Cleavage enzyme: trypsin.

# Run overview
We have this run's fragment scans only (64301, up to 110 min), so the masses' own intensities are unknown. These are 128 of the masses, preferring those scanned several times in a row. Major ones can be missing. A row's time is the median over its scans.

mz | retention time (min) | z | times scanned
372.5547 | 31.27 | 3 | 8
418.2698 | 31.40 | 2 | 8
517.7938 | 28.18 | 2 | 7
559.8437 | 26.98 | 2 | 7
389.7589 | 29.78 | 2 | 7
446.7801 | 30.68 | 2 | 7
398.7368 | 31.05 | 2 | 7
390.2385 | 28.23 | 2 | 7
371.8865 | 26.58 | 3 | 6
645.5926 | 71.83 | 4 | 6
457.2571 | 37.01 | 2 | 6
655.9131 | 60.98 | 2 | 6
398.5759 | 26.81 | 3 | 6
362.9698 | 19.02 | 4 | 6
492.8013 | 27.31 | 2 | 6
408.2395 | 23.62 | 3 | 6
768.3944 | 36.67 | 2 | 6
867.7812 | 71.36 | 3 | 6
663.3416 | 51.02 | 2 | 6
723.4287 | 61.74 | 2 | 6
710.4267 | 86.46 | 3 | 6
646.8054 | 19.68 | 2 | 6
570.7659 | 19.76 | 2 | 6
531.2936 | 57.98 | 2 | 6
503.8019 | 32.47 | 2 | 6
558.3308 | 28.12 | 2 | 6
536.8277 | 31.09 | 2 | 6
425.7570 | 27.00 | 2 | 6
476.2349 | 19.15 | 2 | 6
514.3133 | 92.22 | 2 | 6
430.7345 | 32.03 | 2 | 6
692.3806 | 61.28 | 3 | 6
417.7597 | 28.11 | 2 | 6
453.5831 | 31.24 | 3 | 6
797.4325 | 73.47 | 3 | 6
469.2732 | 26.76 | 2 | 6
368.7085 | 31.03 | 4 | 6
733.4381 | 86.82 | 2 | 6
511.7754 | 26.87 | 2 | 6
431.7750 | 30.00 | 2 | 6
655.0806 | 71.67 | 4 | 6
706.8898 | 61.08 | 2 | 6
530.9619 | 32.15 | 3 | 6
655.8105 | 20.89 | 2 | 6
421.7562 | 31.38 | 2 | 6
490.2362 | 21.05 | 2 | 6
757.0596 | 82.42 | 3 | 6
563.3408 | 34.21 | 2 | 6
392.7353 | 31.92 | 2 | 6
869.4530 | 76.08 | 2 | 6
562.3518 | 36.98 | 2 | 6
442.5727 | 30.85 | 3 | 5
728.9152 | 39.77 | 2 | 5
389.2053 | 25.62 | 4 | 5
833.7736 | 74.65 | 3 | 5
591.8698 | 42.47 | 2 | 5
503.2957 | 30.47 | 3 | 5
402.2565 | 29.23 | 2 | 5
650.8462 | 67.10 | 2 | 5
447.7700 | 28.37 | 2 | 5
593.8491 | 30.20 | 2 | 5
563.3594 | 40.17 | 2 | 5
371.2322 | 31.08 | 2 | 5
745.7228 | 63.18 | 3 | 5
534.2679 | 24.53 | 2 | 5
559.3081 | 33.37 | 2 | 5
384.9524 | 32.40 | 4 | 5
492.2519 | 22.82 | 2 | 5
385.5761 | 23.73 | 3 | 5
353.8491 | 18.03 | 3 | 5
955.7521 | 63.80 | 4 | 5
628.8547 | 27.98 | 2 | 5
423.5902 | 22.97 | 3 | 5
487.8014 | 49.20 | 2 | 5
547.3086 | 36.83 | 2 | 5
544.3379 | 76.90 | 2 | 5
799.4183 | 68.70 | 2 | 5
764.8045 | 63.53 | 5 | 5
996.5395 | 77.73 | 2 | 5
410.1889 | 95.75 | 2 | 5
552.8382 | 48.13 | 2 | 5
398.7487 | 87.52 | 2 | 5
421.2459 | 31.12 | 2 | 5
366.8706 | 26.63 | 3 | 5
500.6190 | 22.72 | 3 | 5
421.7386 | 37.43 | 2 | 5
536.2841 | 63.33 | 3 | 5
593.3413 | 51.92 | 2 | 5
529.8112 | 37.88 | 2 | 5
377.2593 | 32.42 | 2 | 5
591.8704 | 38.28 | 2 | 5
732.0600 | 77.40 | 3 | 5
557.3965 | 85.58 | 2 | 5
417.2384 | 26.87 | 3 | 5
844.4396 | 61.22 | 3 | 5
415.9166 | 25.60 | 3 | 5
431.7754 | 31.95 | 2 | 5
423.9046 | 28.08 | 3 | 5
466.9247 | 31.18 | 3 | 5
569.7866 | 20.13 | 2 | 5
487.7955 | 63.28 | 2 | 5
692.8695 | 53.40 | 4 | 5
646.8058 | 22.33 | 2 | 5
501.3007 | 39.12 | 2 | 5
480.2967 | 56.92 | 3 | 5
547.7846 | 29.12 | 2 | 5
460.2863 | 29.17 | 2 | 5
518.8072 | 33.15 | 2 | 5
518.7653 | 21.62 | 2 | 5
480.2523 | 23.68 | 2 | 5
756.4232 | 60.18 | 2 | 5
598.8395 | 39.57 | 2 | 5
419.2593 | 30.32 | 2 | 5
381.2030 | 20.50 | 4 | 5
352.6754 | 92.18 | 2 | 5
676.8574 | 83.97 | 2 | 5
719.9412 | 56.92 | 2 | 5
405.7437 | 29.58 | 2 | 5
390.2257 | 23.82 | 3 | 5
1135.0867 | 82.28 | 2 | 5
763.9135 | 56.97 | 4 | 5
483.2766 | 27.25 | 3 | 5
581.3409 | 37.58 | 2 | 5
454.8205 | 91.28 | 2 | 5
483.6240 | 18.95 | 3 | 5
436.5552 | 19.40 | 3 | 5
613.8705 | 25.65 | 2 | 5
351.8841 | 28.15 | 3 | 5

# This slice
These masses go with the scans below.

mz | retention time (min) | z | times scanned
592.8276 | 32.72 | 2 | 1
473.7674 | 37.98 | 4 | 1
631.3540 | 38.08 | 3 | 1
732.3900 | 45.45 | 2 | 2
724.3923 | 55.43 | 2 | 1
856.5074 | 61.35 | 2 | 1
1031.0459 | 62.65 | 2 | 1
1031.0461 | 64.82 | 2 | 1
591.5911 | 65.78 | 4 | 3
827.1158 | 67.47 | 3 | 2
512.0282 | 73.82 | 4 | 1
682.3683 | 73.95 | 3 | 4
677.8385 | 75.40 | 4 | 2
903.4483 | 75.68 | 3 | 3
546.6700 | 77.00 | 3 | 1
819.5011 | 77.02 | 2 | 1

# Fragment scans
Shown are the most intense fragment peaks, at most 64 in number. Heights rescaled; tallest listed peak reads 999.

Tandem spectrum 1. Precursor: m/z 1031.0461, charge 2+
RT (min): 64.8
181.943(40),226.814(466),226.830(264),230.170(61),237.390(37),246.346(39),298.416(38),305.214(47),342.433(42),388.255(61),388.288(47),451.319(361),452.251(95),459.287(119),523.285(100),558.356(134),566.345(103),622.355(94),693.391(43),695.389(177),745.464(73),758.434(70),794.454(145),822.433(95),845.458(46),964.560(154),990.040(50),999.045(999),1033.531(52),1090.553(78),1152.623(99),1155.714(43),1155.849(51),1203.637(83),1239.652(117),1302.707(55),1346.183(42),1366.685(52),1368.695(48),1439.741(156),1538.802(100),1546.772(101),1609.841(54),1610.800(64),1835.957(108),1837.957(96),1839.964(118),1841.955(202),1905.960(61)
Fragment assignments: y1+ +K[+304.2071] 451.319, y2+ +D 566.345, y3+ +E 695.389, y4+ +V 794.454, y6+ +GI 964.560, y8+ +GM 1152.623, y9+ +S 1239.652, y10+ +E 1368.695, y11+ +A 1439.741, y12+ +V 1538.802, y13+ +A 1609.841, b1+ +[+304.2071]-M[+15.9949] 452.251, b2+ +A 523.285, b3+ +V 622.355, b4+ +A 693.391, b5+ +E 822.433, b2-CH4SO+ 459.287, b3-CH4SO+ 558.356, b5-CH4SO+ 758.434, b8-CH4SO+ 1033.531, b9-CH4SO+ 1090.553, b10-CH4SO+ 1203.637, b11-CH4SO+ 1302.707, b13-CH4SO+ 1546.772, p-CH4SO++ 999.045, intact tag 305.214
Sequence: [+304.2071]-M[+15.9949]AVAESGMGIVEDK[+304.2071]
Match confidence: 99%

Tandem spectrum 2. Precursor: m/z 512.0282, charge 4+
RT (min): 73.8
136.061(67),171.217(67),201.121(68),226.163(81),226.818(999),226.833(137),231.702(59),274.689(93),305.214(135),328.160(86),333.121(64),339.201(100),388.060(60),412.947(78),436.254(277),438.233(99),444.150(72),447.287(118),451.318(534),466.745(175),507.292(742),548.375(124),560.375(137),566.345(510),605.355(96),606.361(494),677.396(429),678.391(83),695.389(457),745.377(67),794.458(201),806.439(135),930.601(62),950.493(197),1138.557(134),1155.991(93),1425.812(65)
Against scan 1, the neutral mass is about 15.99 Da lighter. The peaks in common include scan 1's y1+, y2+, y3+ and y4+. Shifted by that mass: scan 1's b1+ to 436.254, b2+ to 507.292, b3+ to 606.361, b4+ to 677.396, b5+ to 806.439.
Fragment assignments: y1+ +K[+304.2071] 451.318, y1++ 226.163, y2+ +D 566.345, y3+ +E 695.389, y4+ +V 794.458, b1+ +[+304.2071]-M 436.254, b2+ +A 507.292, b3+ +V 606.361, b4+ +A 677.396, b5+ +E 806.439, b7+ +SG 950.493, b9+ +MG 1138.557, SGMG internal 333.121, intact tag 305.214
Sequence: [+304.2071]-MAVAESGMGIVEDK[+304.2071]
Match confidence: 99%

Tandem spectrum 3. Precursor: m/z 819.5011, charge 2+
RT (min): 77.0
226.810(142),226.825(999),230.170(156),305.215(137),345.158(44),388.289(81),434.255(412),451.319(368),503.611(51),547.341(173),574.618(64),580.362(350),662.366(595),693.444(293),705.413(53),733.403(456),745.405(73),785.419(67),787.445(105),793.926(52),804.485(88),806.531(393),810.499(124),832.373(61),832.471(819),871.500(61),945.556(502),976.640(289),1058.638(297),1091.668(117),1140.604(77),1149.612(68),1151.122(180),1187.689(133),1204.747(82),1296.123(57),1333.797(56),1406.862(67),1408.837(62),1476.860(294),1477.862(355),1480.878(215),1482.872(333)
Fragment assignments: y1+ +K[+304.2071] 451.319, y2+ +E 580.362, y3+ +I 693.444, y4+ +L 806.531, y6+ +AV 976.640, y7+ +D 1091.668, y8+ +I 1204.747, b1+ +[+304.2071]-E 434.255, b2+ +I 547.341, b3+ +D 662.366, b4+ +A 733.403, b5+ +V 832.471, b6+ +L 945.556, b7+ +I 1058.638, b8+ +E 1187.689, a4+ 705.413, p-H2O++ 810.499, intact tag 305.215
Sequence: [+304.2071]-EIDAVLIEK[+304.2071]
Match confidence: 99%

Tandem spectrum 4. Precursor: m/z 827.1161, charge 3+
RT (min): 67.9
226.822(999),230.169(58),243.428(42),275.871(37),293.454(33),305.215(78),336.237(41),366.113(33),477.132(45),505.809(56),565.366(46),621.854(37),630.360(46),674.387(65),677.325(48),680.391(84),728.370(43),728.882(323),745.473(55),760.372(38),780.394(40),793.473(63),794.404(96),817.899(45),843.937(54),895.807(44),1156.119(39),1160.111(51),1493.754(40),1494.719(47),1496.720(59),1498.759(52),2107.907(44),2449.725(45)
Fragment assignments: y2+ +NK[+304.2071] 565.366, y3+ +D 680.391, y4+ +I 793.473, b4++ 505.809, b8++ 728.882, b9++ +M 794.404, b10++ +V 843.937, intact tag 305.215
Sequence: [+304.2071]-K[+304.2071]GTDEMAN[+0.9840]MVIDNK[+304.2071]
Match confidence: 85%

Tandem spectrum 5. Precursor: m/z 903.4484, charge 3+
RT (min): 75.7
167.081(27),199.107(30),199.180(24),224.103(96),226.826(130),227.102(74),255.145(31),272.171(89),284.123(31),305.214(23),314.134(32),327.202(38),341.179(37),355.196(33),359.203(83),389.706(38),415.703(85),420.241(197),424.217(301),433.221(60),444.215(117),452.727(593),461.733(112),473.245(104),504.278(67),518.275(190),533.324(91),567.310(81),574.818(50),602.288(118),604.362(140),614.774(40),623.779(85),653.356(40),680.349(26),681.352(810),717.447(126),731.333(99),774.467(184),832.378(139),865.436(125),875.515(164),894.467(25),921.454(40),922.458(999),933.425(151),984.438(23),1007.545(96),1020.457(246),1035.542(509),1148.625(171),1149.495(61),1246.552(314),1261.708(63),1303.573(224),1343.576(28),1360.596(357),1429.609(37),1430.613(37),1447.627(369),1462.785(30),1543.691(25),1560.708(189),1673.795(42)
Fragment assignments: y2+ +PR 272.171, y3+ +S 359.203, y4+ +N 473.245, y5+ +E 602.288, y6+ +E 731.333, y7+ +T 832.378, y8+ +T 933.425, y9+ +S 1020.457, y10+ +E 1149.495, y11+ +P 1246.552, y11++ 623.779, y12+ +G 1303.573, y13+ +G 1360.596, y14+ +S 1447.627, y15+ +L 1560.708, y16+ +I 1673.795, b1+ +[+304.2071]-D 420.241, b2+ +F 567.310, b3+ +N 681.352, b5+ +PS 865.436, b6+ +G 922.458, b7+ +I 1035.542, b8+ +I 1148.625, b9+ +L 1261.708, b12+ +SGG 1462.785, y2-NH3+ 255.145, y11-H2O++ 614.774, y13-NH3+ 1343.576, y14-H2O+ 1429.609, y14-NH3+ 1430.613, y15-NH3+ 1543.691, a3+ 653.356, a6+ 894.467, a7+ 1007.545, PE-CO internal 199.107, PE internal 227.102, GPE internal 284.123, PES internal 314.134, PSGI internal 355.196, intact tag 305.214
Sequence: [+304.2071]-DFNPSGIILSGGPESTTEENSPR
Match confidence: 99%

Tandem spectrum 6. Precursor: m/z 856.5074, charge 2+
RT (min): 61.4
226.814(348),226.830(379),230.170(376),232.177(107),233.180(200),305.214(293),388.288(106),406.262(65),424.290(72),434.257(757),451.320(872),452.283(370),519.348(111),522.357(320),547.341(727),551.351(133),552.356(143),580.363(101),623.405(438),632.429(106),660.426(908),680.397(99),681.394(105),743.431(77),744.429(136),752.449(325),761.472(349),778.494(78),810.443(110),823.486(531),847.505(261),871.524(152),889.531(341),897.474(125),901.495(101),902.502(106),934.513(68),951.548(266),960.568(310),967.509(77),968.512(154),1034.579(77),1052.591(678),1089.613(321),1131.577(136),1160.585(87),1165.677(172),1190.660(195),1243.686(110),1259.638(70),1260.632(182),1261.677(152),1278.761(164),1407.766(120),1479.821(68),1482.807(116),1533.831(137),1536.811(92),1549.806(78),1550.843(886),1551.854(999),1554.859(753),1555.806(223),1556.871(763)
Fragment assignments: y1+ +K[+304.2071] 451.320, y2+ +A 522.357, y3+ +T 623.405, y4+ +E 752.449, y5+ +A 823.486, y6+ +Q 951.548, y7+ +T 1052.591, y8+ +I 1165.677, y9+ +L 1278.761, b1+ +[+304.2071]-E 434.257, b2+ +L 547.341, b3+ +I 660.426, b4+ +T 761.472, b5+ +Q 889.531, b6+ +A 960.568, b7+ +E 1089.613, b8+ +T 1190.660, y6-NH3+ 934.513, y7-H2O+ 1034.579, b5-H2O+ 871.524, b9-H2O+ 1243.686, a1+ 406.262, a2+ 519.348, a3+ 632.429, p-H2O++ 847.505, intact tag 305.214
Sequence: [+304.2071]-ELITQAETAK[+304.2071]
Match confidence: 99%
Another precursor seems to contribute: [+304.2071]-FVEESAYEK[+304.2071]/2 at m/z 855.47, with b2+ 551.351, y2+ 580.363, b3+ 680.397, y3+ 743.431, y5+ 901.495, b6+ 967.509

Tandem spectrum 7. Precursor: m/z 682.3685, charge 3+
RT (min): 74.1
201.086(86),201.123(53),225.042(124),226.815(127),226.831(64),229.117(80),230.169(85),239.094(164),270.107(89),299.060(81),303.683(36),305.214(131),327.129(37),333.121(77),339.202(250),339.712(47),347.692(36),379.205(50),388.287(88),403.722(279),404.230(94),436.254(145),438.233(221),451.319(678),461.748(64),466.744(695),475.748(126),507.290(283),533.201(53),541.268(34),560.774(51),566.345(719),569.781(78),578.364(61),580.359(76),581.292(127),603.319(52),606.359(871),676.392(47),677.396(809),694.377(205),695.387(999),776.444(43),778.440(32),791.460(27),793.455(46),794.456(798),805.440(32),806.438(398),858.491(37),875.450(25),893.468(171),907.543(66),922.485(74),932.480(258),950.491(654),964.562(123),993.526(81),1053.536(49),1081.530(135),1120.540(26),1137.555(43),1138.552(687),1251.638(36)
Same neutral mass as scan 2, at another charge and at about the same time. Shared peaks include scan 2's b4+, b5+, b7+, b9+, y1+, y2+, y3+ and y4+.
Fragment assignments: y1+ +K[+304.2071] 451.319, y2+ +D 566.345, y3+ +E 695.387, y4+ +V 794.456, y5+ +I 907.543, y6+ +G 964.562, b1+ +[+304.2071]-M 436.254, b2+ +A 507.290, b3+ +V 606.359, b4+ +A 677.396, b5+ +E 806.438, b6+ +S 893.468, b7+ +G 950.491, b8+ +M 1081.530, b9+ +G 1138.552, b10+ +I 1251.638, y4-H2O+ 776.444, b7-H2O+ 932.480, b9-H2O+ 1120.540, a3+ 578.364, a5+ 778.440, a8+ 1053.536, AE internal 201.086, VE-CO internal 201.123, VE internal 229.117, SGMG internal 333.121, intact tag 305.214
Sequence: [+304.2071]-MAVAESGMGIVEDK[+304.2071]
Match confidence: 99%

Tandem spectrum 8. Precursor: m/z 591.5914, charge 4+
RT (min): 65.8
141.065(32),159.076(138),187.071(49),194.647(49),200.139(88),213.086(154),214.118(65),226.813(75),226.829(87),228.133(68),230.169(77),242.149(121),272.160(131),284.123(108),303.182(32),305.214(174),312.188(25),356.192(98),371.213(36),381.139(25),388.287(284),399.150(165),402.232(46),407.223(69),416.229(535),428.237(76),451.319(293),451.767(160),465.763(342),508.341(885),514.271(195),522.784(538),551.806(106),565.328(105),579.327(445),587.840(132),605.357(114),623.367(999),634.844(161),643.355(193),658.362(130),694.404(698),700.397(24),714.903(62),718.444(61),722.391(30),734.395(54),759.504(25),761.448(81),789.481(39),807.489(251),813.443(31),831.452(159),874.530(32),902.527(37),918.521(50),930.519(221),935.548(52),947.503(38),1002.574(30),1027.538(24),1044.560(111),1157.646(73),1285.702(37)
Fragment assignments: y1+ +K[+304.2071] 451.319, y2+ +G 508.341, y3+ +D 623.367, y3++ 312.188, y4+ +A 694.404, y5+ +I 807.489, y6+ +Q 935.548, b2+ +TG 159.076, b3+ +I 272.160, b8++ 551.806, b10++ +VN 658.362, b11++ +I 714.903, y3-H2O+ 605.357, y3-H2O++ 303.182, y5-H2O+ 789.481, y6-NH3+ 918.521, b2-H2O+ 141.065, DA internal 187.071, NI-CO internal 200.139, PD internal 213.086, VN internal 214.118, NI internal 228.133, IQ internal 242.149, PDA internal 284.123, NIQ internal 356.192, PDAD internal 399.150, ADK[+304.2071]V internal 718.444, DADK[+304.2071] internal 734.395, K[+304.2071]VNI internal 759.504, DK[+304.2071]VN internal 761.448, PDADK[+304.2071] internal 831.452, PDADK[+304.2071]V internal 930.519, intact tag 305.214
Sequence: TGIPDADK[+304.2071]VNIQIADGK[+304.2071]
Match confidence: 99%

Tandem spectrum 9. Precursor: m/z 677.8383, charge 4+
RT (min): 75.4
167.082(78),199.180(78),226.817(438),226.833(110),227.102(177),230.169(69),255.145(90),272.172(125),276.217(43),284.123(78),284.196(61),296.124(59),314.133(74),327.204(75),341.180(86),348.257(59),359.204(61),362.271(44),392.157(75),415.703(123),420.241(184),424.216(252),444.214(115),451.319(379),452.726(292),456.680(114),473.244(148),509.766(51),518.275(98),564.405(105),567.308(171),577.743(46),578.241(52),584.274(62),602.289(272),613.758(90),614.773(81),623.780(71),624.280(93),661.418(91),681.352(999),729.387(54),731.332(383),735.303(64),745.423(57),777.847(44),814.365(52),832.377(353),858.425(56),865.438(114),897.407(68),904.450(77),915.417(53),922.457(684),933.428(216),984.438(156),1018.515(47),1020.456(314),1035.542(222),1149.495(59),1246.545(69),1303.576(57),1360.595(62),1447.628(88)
Same neutral mass as scan 5, at another charge and at about the same time. The peaks in common include that scan's y8+, y9+, y10+, y11+, y11++, y12+, y13+ and y14+.
Fragment assignments: y2+ +PR 272.172, y3+ +S 359.204, y4+ +N 473.244, y5+ +E 602.289, y6+ +E 731.332, y7+ +T 832.377, y8+ +T 933.428, y9+ +S 1020.456, y10+ +E 1149.495, y11+ +P 1246.545, y11++ 623.780, y12+ +G 1303.576, y13+ +G 1360.595, y14+ +S 1447.628, b1+ +[+304.2071]-D 420.241, b2+ +F 567.308, b3+ +N 681.352, b5+ +PS 865.438, b6+ +G 922.457, b7+ +I 1035.542, y2-NH3+ 255.145, y5-H2O+ 584.274, y7-H2O+ 814.365, y8-H2O+ 915.417, y11-H2O++ 614.773, b6-H2O+ 904.450, b7-NH3+ 1018.515, PE internal 227.102, GPE internal 284.123, GII internal 284.196, PES-H2O internal 296.124, PES internal 314.133, y11++ M+1 624.280
Sequence: [+304.2071]-DFNPSGIILSGGPESTTEENSPR
Match confidence: 99%

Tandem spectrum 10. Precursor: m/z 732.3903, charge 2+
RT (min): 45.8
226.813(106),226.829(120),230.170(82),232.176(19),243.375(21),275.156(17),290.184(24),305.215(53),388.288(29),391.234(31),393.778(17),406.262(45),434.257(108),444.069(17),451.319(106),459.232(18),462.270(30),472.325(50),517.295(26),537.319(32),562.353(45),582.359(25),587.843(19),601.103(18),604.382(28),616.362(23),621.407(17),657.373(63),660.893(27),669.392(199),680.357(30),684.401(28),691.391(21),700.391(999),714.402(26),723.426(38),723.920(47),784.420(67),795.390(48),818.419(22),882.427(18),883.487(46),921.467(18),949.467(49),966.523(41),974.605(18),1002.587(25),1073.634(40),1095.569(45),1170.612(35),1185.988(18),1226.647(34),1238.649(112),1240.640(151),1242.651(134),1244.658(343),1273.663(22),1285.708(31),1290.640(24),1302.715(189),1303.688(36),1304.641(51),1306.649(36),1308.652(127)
Fragment assignments: y1+ +K[+304.2071] 451.319, y2+ +M 582.359, y3+ +S 669.392, y4+ +D 784.420, y5+ +V 883.487, b1+ +[+304.2071]-E 434.257, b3+ +M[+15.9949]V 680.357, b4+ +D 795.390, b5+ +S 882.427, y6-CH4SO+ 966.523, b2-CH4SO+ 517.295, b3-CH4SO+ 616.362, b5-CH4SO+ 818.419, b6-CH4SO+ 949.467, a1+ 406.262, p-CH4SO++ 700.391, intact tag 305.215
Sequence: [+304.2071]-EM[+15.9949]VDSMK[+304.2071]
Match confidence: 99%

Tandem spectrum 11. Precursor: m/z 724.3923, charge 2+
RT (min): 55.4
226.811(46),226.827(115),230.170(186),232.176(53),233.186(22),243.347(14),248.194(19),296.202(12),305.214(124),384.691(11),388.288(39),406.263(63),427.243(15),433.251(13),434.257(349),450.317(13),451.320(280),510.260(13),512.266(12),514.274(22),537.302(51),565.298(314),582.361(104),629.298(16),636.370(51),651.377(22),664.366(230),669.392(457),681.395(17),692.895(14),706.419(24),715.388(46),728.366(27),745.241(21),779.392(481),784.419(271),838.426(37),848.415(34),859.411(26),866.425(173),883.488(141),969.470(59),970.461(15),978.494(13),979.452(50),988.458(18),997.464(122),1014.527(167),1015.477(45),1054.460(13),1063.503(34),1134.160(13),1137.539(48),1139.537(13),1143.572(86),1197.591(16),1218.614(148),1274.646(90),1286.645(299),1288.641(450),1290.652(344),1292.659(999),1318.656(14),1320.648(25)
Against scan 10, this peptide measures about 16.00 Da lighter. Recurring here: scan 10's b1+, y1+, y2+, y3+, y4+ and y5+. Shifted by that mass: that scan's b3+ to 664.366, b4+ to 779.392, b5+ to 866.425.
Fragment assignments: y1+ +K[+304.2071] 451.320, y2+ +M 582.361, y3+ +S 669.392, y4+ +D 784.419, y5+ +V 883.488, y6+ +M 1014.527, b1+ +[+304.2071]-E 434.257, b2+ +M 565.298, b3+ +V 664.366, b4+ +D 779.392, b5+ +S 866.425, b6+ +M 997.464, y3-H2O+ 651.377, b5-H2O+ 848.415, b6-H2O+ 979.452, a1+ 406.263, a2+ 537.302, a3+ 636.370, a5+ 838.426, a6+ 969.470, p-H2O++ 715.388, intact tag 305.214
Sequence: [+304.2071]-EMVDSMK[+304.2071]
Match confidence: 99%

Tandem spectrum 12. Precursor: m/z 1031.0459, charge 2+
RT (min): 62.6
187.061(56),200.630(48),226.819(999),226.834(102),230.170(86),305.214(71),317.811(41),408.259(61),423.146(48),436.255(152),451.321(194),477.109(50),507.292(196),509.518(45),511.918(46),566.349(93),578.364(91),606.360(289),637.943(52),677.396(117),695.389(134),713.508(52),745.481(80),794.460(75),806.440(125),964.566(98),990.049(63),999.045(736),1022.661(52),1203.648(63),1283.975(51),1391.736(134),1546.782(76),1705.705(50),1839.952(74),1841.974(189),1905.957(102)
Same precursor as scan 1, but 2 min earlier. A modification may sit on another residue here, which would move the fragments between the two sites. Shared peaks include scan 1's y1+, y2+, y3+, y4+ and y6+.
Fragment assignments: y1+ +K[+304.2071] 451.321, y2+ +D 566.349, y3+ +E 695.389, y4+ +V 794.460, y6+ +GI 964.566, b1+ +[+304.2071]-M 436.255, b2+ +A 507.292, b3+ +V 606.360, b4+ +A 677.396, b5+ +E 806.440, y11-CH4SO+ 1391.736, b13-CH4SO+ 1546.782, a1+ 408.259, a3+ 578.364, p-CH4SO++ 999.045, intact tag 305.214
Sequence: [+304.2071]-MAVAESGM[+15.9949]GIVEDK[+304.2071]
Match confidence: 99%

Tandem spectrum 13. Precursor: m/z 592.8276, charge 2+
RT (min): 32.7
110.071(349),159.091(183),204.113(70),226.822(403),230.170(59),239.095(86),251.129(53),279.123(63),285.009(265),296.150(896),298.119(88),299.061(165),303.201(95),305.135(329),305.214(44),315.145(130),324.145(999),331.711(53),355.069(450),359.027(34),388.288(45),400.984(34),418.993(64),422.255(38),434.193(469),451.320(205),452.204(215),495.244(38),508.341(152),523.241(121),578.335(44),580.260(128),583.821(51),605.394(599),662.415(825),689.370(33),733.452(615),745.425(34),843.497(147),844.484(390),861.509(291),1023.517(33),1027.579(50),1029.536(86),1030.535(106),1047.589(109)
Fragment assignments: y1+ +K[+304.2071] 451.320, y2+ +G 508.341, y3+ +P 605.394, y4+ +G 662.415, y4++ 331.711, y5+ +A 733.452, y6+ +Q 861.509, y7+ +W 1047.589, b2+ +HW 324.145, b3+ +Q 452.204, b4+ +A 523.241, b5+ +G 580.260, y6-NH3+ 844.484, b3-H2O+ 434.193, a2+ 296.150, a4+ 495.244, p-H2O++ 583.821, WQ internal 315.145, immonium H 110.071, immonium W 159.091, intact tag 305.214
Sequence: HWQAGPGK[+304.2071]
Match confidence: 99%

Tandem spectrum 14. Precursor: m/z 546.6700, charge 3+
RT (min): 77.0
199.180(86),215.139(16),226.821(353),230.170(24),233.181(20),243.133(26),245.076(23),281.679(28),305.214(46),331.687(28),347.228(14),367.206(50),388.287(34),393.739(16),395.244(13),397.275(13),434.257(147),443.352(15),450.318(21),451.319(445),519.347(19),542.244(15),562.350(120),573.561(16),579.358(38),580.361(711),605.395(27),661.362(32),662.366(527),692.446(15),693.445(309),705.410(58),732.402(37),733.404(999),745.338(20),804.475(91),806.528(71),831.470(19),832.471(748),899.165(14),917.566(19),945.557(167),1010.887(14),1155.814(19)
The same neutral mass as scan 3, in a different charge state and at about the same time. Recurring here: that scan's b3+, b4+, b5+, b6+, y1+, y2+, y3+ and y4+.
Fragment assignments: y1+ +K[+304.2071] 451.319, y2+ +E 580.361, y3+ +I 693.445, y3++ 347.228, y4+ +L 806.528, b1+ +[+304.2071]-E 434.257, b3+ +ID 662.366, b4+ +A 733.404, b5+ +V 832.471, b6+ +L 945.557, y2-H2O+ 562.350, y2-H2O++ 281.679, a2+ 519.347, a4+ 705.410, a5+ 804.475, a6+ 917.566, IE-CO internal 215.139, IE internal 243.133, intact tag 305.214
Sequence: [+304.2071]-EIDAVLIEK[+304.2071]
Match confidence: 99%

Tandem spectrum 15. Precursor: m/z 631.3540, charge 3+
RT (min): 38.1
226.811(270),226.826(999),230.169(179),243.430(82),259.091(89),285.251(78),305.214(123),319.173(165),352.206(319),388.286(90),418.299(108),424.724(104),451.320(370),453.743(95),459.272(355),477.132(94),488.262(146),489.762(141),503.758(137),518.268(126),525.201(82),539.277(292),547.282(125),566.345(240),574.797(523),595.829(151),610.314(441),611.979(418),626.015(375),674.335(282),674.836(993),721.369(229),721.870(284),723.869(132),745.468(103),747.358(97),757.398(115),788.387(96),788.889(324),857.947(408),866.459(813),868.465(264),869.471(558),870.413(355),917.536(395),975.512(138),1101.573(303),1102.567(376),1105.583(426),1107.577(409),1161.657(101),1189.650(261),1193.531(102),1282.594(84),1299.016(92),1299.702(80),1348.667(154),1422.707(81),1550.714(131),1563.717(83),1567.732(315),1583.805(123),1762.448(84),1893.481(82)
Fragment assignments: y1+ +K[+304.2071] 451.320, y2+ +D 566.345, y3++ +H 352.206, y6+ +TGN 975.512, y6++ 488.262, b1+ +[+304.2071]-I 418.299, b5+ 917.536, b5++ 459.272, b8+ +TGN 1189.650, b10++ +HD 721.369, a8+ 1161.657, intact tag 305.214, b10++ M+1 721.870
Sequence: [+304.2071]-IREVDTGNHDK[+304.2071]
Match confidence: 99%

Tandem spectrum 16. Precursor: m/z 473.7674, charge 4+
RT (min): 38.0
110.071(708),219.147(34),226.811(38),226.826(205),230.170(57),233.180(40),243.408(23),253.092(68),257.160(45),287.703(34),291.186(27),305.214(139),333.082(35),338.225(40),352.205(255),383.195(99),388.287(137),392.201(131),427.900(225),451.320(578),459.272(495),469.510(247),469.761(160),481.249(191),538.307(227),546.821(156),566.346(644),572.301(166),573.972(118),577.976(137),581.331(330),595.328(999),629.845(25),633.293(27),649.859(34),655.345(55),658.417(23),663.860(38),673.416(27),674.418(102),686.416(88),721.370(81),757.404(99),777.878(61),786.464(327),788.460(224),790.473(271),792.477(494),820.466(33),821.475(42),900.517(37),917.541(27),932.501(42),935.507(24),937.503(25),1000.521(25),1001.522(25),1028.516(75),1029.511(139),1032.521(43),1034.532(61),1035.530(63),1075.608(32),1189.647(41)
Same neutral mass as scan 15, at another charge and at about the same time. The peaks in common include scan 15's b5+, b5++, b8+, b10++, y1+, y2+ and y3++.
Fragment assignments: y1+ +K[+304.2071] 451.320, y2+ +D 566.346, y3++ +H 352.205, b2++ +[+304.2071]-IR 287.703, b5+ +EVD 917.541, b5++ 459.272, b7+ +TG 1075.608, b7++ 538.307, b8+ +N 1189.647, b8++ 595.328, b9++ +H 663.860, b10++ +D 721.370, b10+++ 481.249, b3-NH3+ 686.416, b5-NH3+ 900.517, b9-NH3++ 655.345, p-NH3++++ 469.510, HD internal 253.092, immonium H 110.071, intact tag 305.214, p-NH3++++ M+1 469.761
Sequence: [+304.2071]-IREVDTGNHDK[+304.2071]
Match confidence: 99%

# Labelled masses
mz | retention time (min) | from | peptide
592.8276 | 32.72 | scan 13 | HWQAGPGK[+304.2071]
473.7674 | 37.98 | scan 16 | [+304.2071]-IREVDTGNHDK[+304.2071]
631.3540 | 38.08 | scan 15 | [+304.2071]-IREVDTGNHDK[+304.2071]
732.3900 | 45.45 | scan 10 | [+304.2071]-EM[+15.9949]VDSMK[+304.2071]
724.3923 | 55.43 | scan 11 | [+304.2071]-EMVDSMK[+304.2071]
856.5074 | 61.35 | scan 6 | [+304.2071]-ELITQAETAK[+304.2071]
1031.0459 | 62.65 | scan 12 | [+304.2071]-MAVAESGM[+15.9949]GIVEDK[+304.2071]
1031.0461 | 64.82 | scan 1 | [+304.2071]-M[+15.9949]AVAESGMGIVEDK[+304.2071]
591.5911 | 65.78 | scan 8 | TGIPDADK[+304.2071]VNIQIADGK[+304.2071]
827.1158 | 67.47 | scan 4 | [+304.2071]-K[+304.2071]GTDEMAN[+0.9840]MVIDNK[+304.2071]
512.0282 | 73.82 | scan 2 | [+304.2071]-MAVAESGMGIVEDK[+304.2071]
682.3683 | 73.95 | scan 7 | [+304.2071]-MAVAESGMGIVEDK[+304.2071]
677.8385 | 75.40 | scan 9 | [+304.2071]-DFNPSGIILSGGPESTTEENSPR
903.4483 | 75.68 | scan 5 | [+304.2071]-DFNPSGIILSGGPESTTEENSPR
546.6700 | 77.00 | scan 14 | [+304.2071]-EIDAVLIEK[+304.2071]
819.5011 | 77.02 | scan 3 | [+304.2071]-EIDAVLIEK[+304.2071]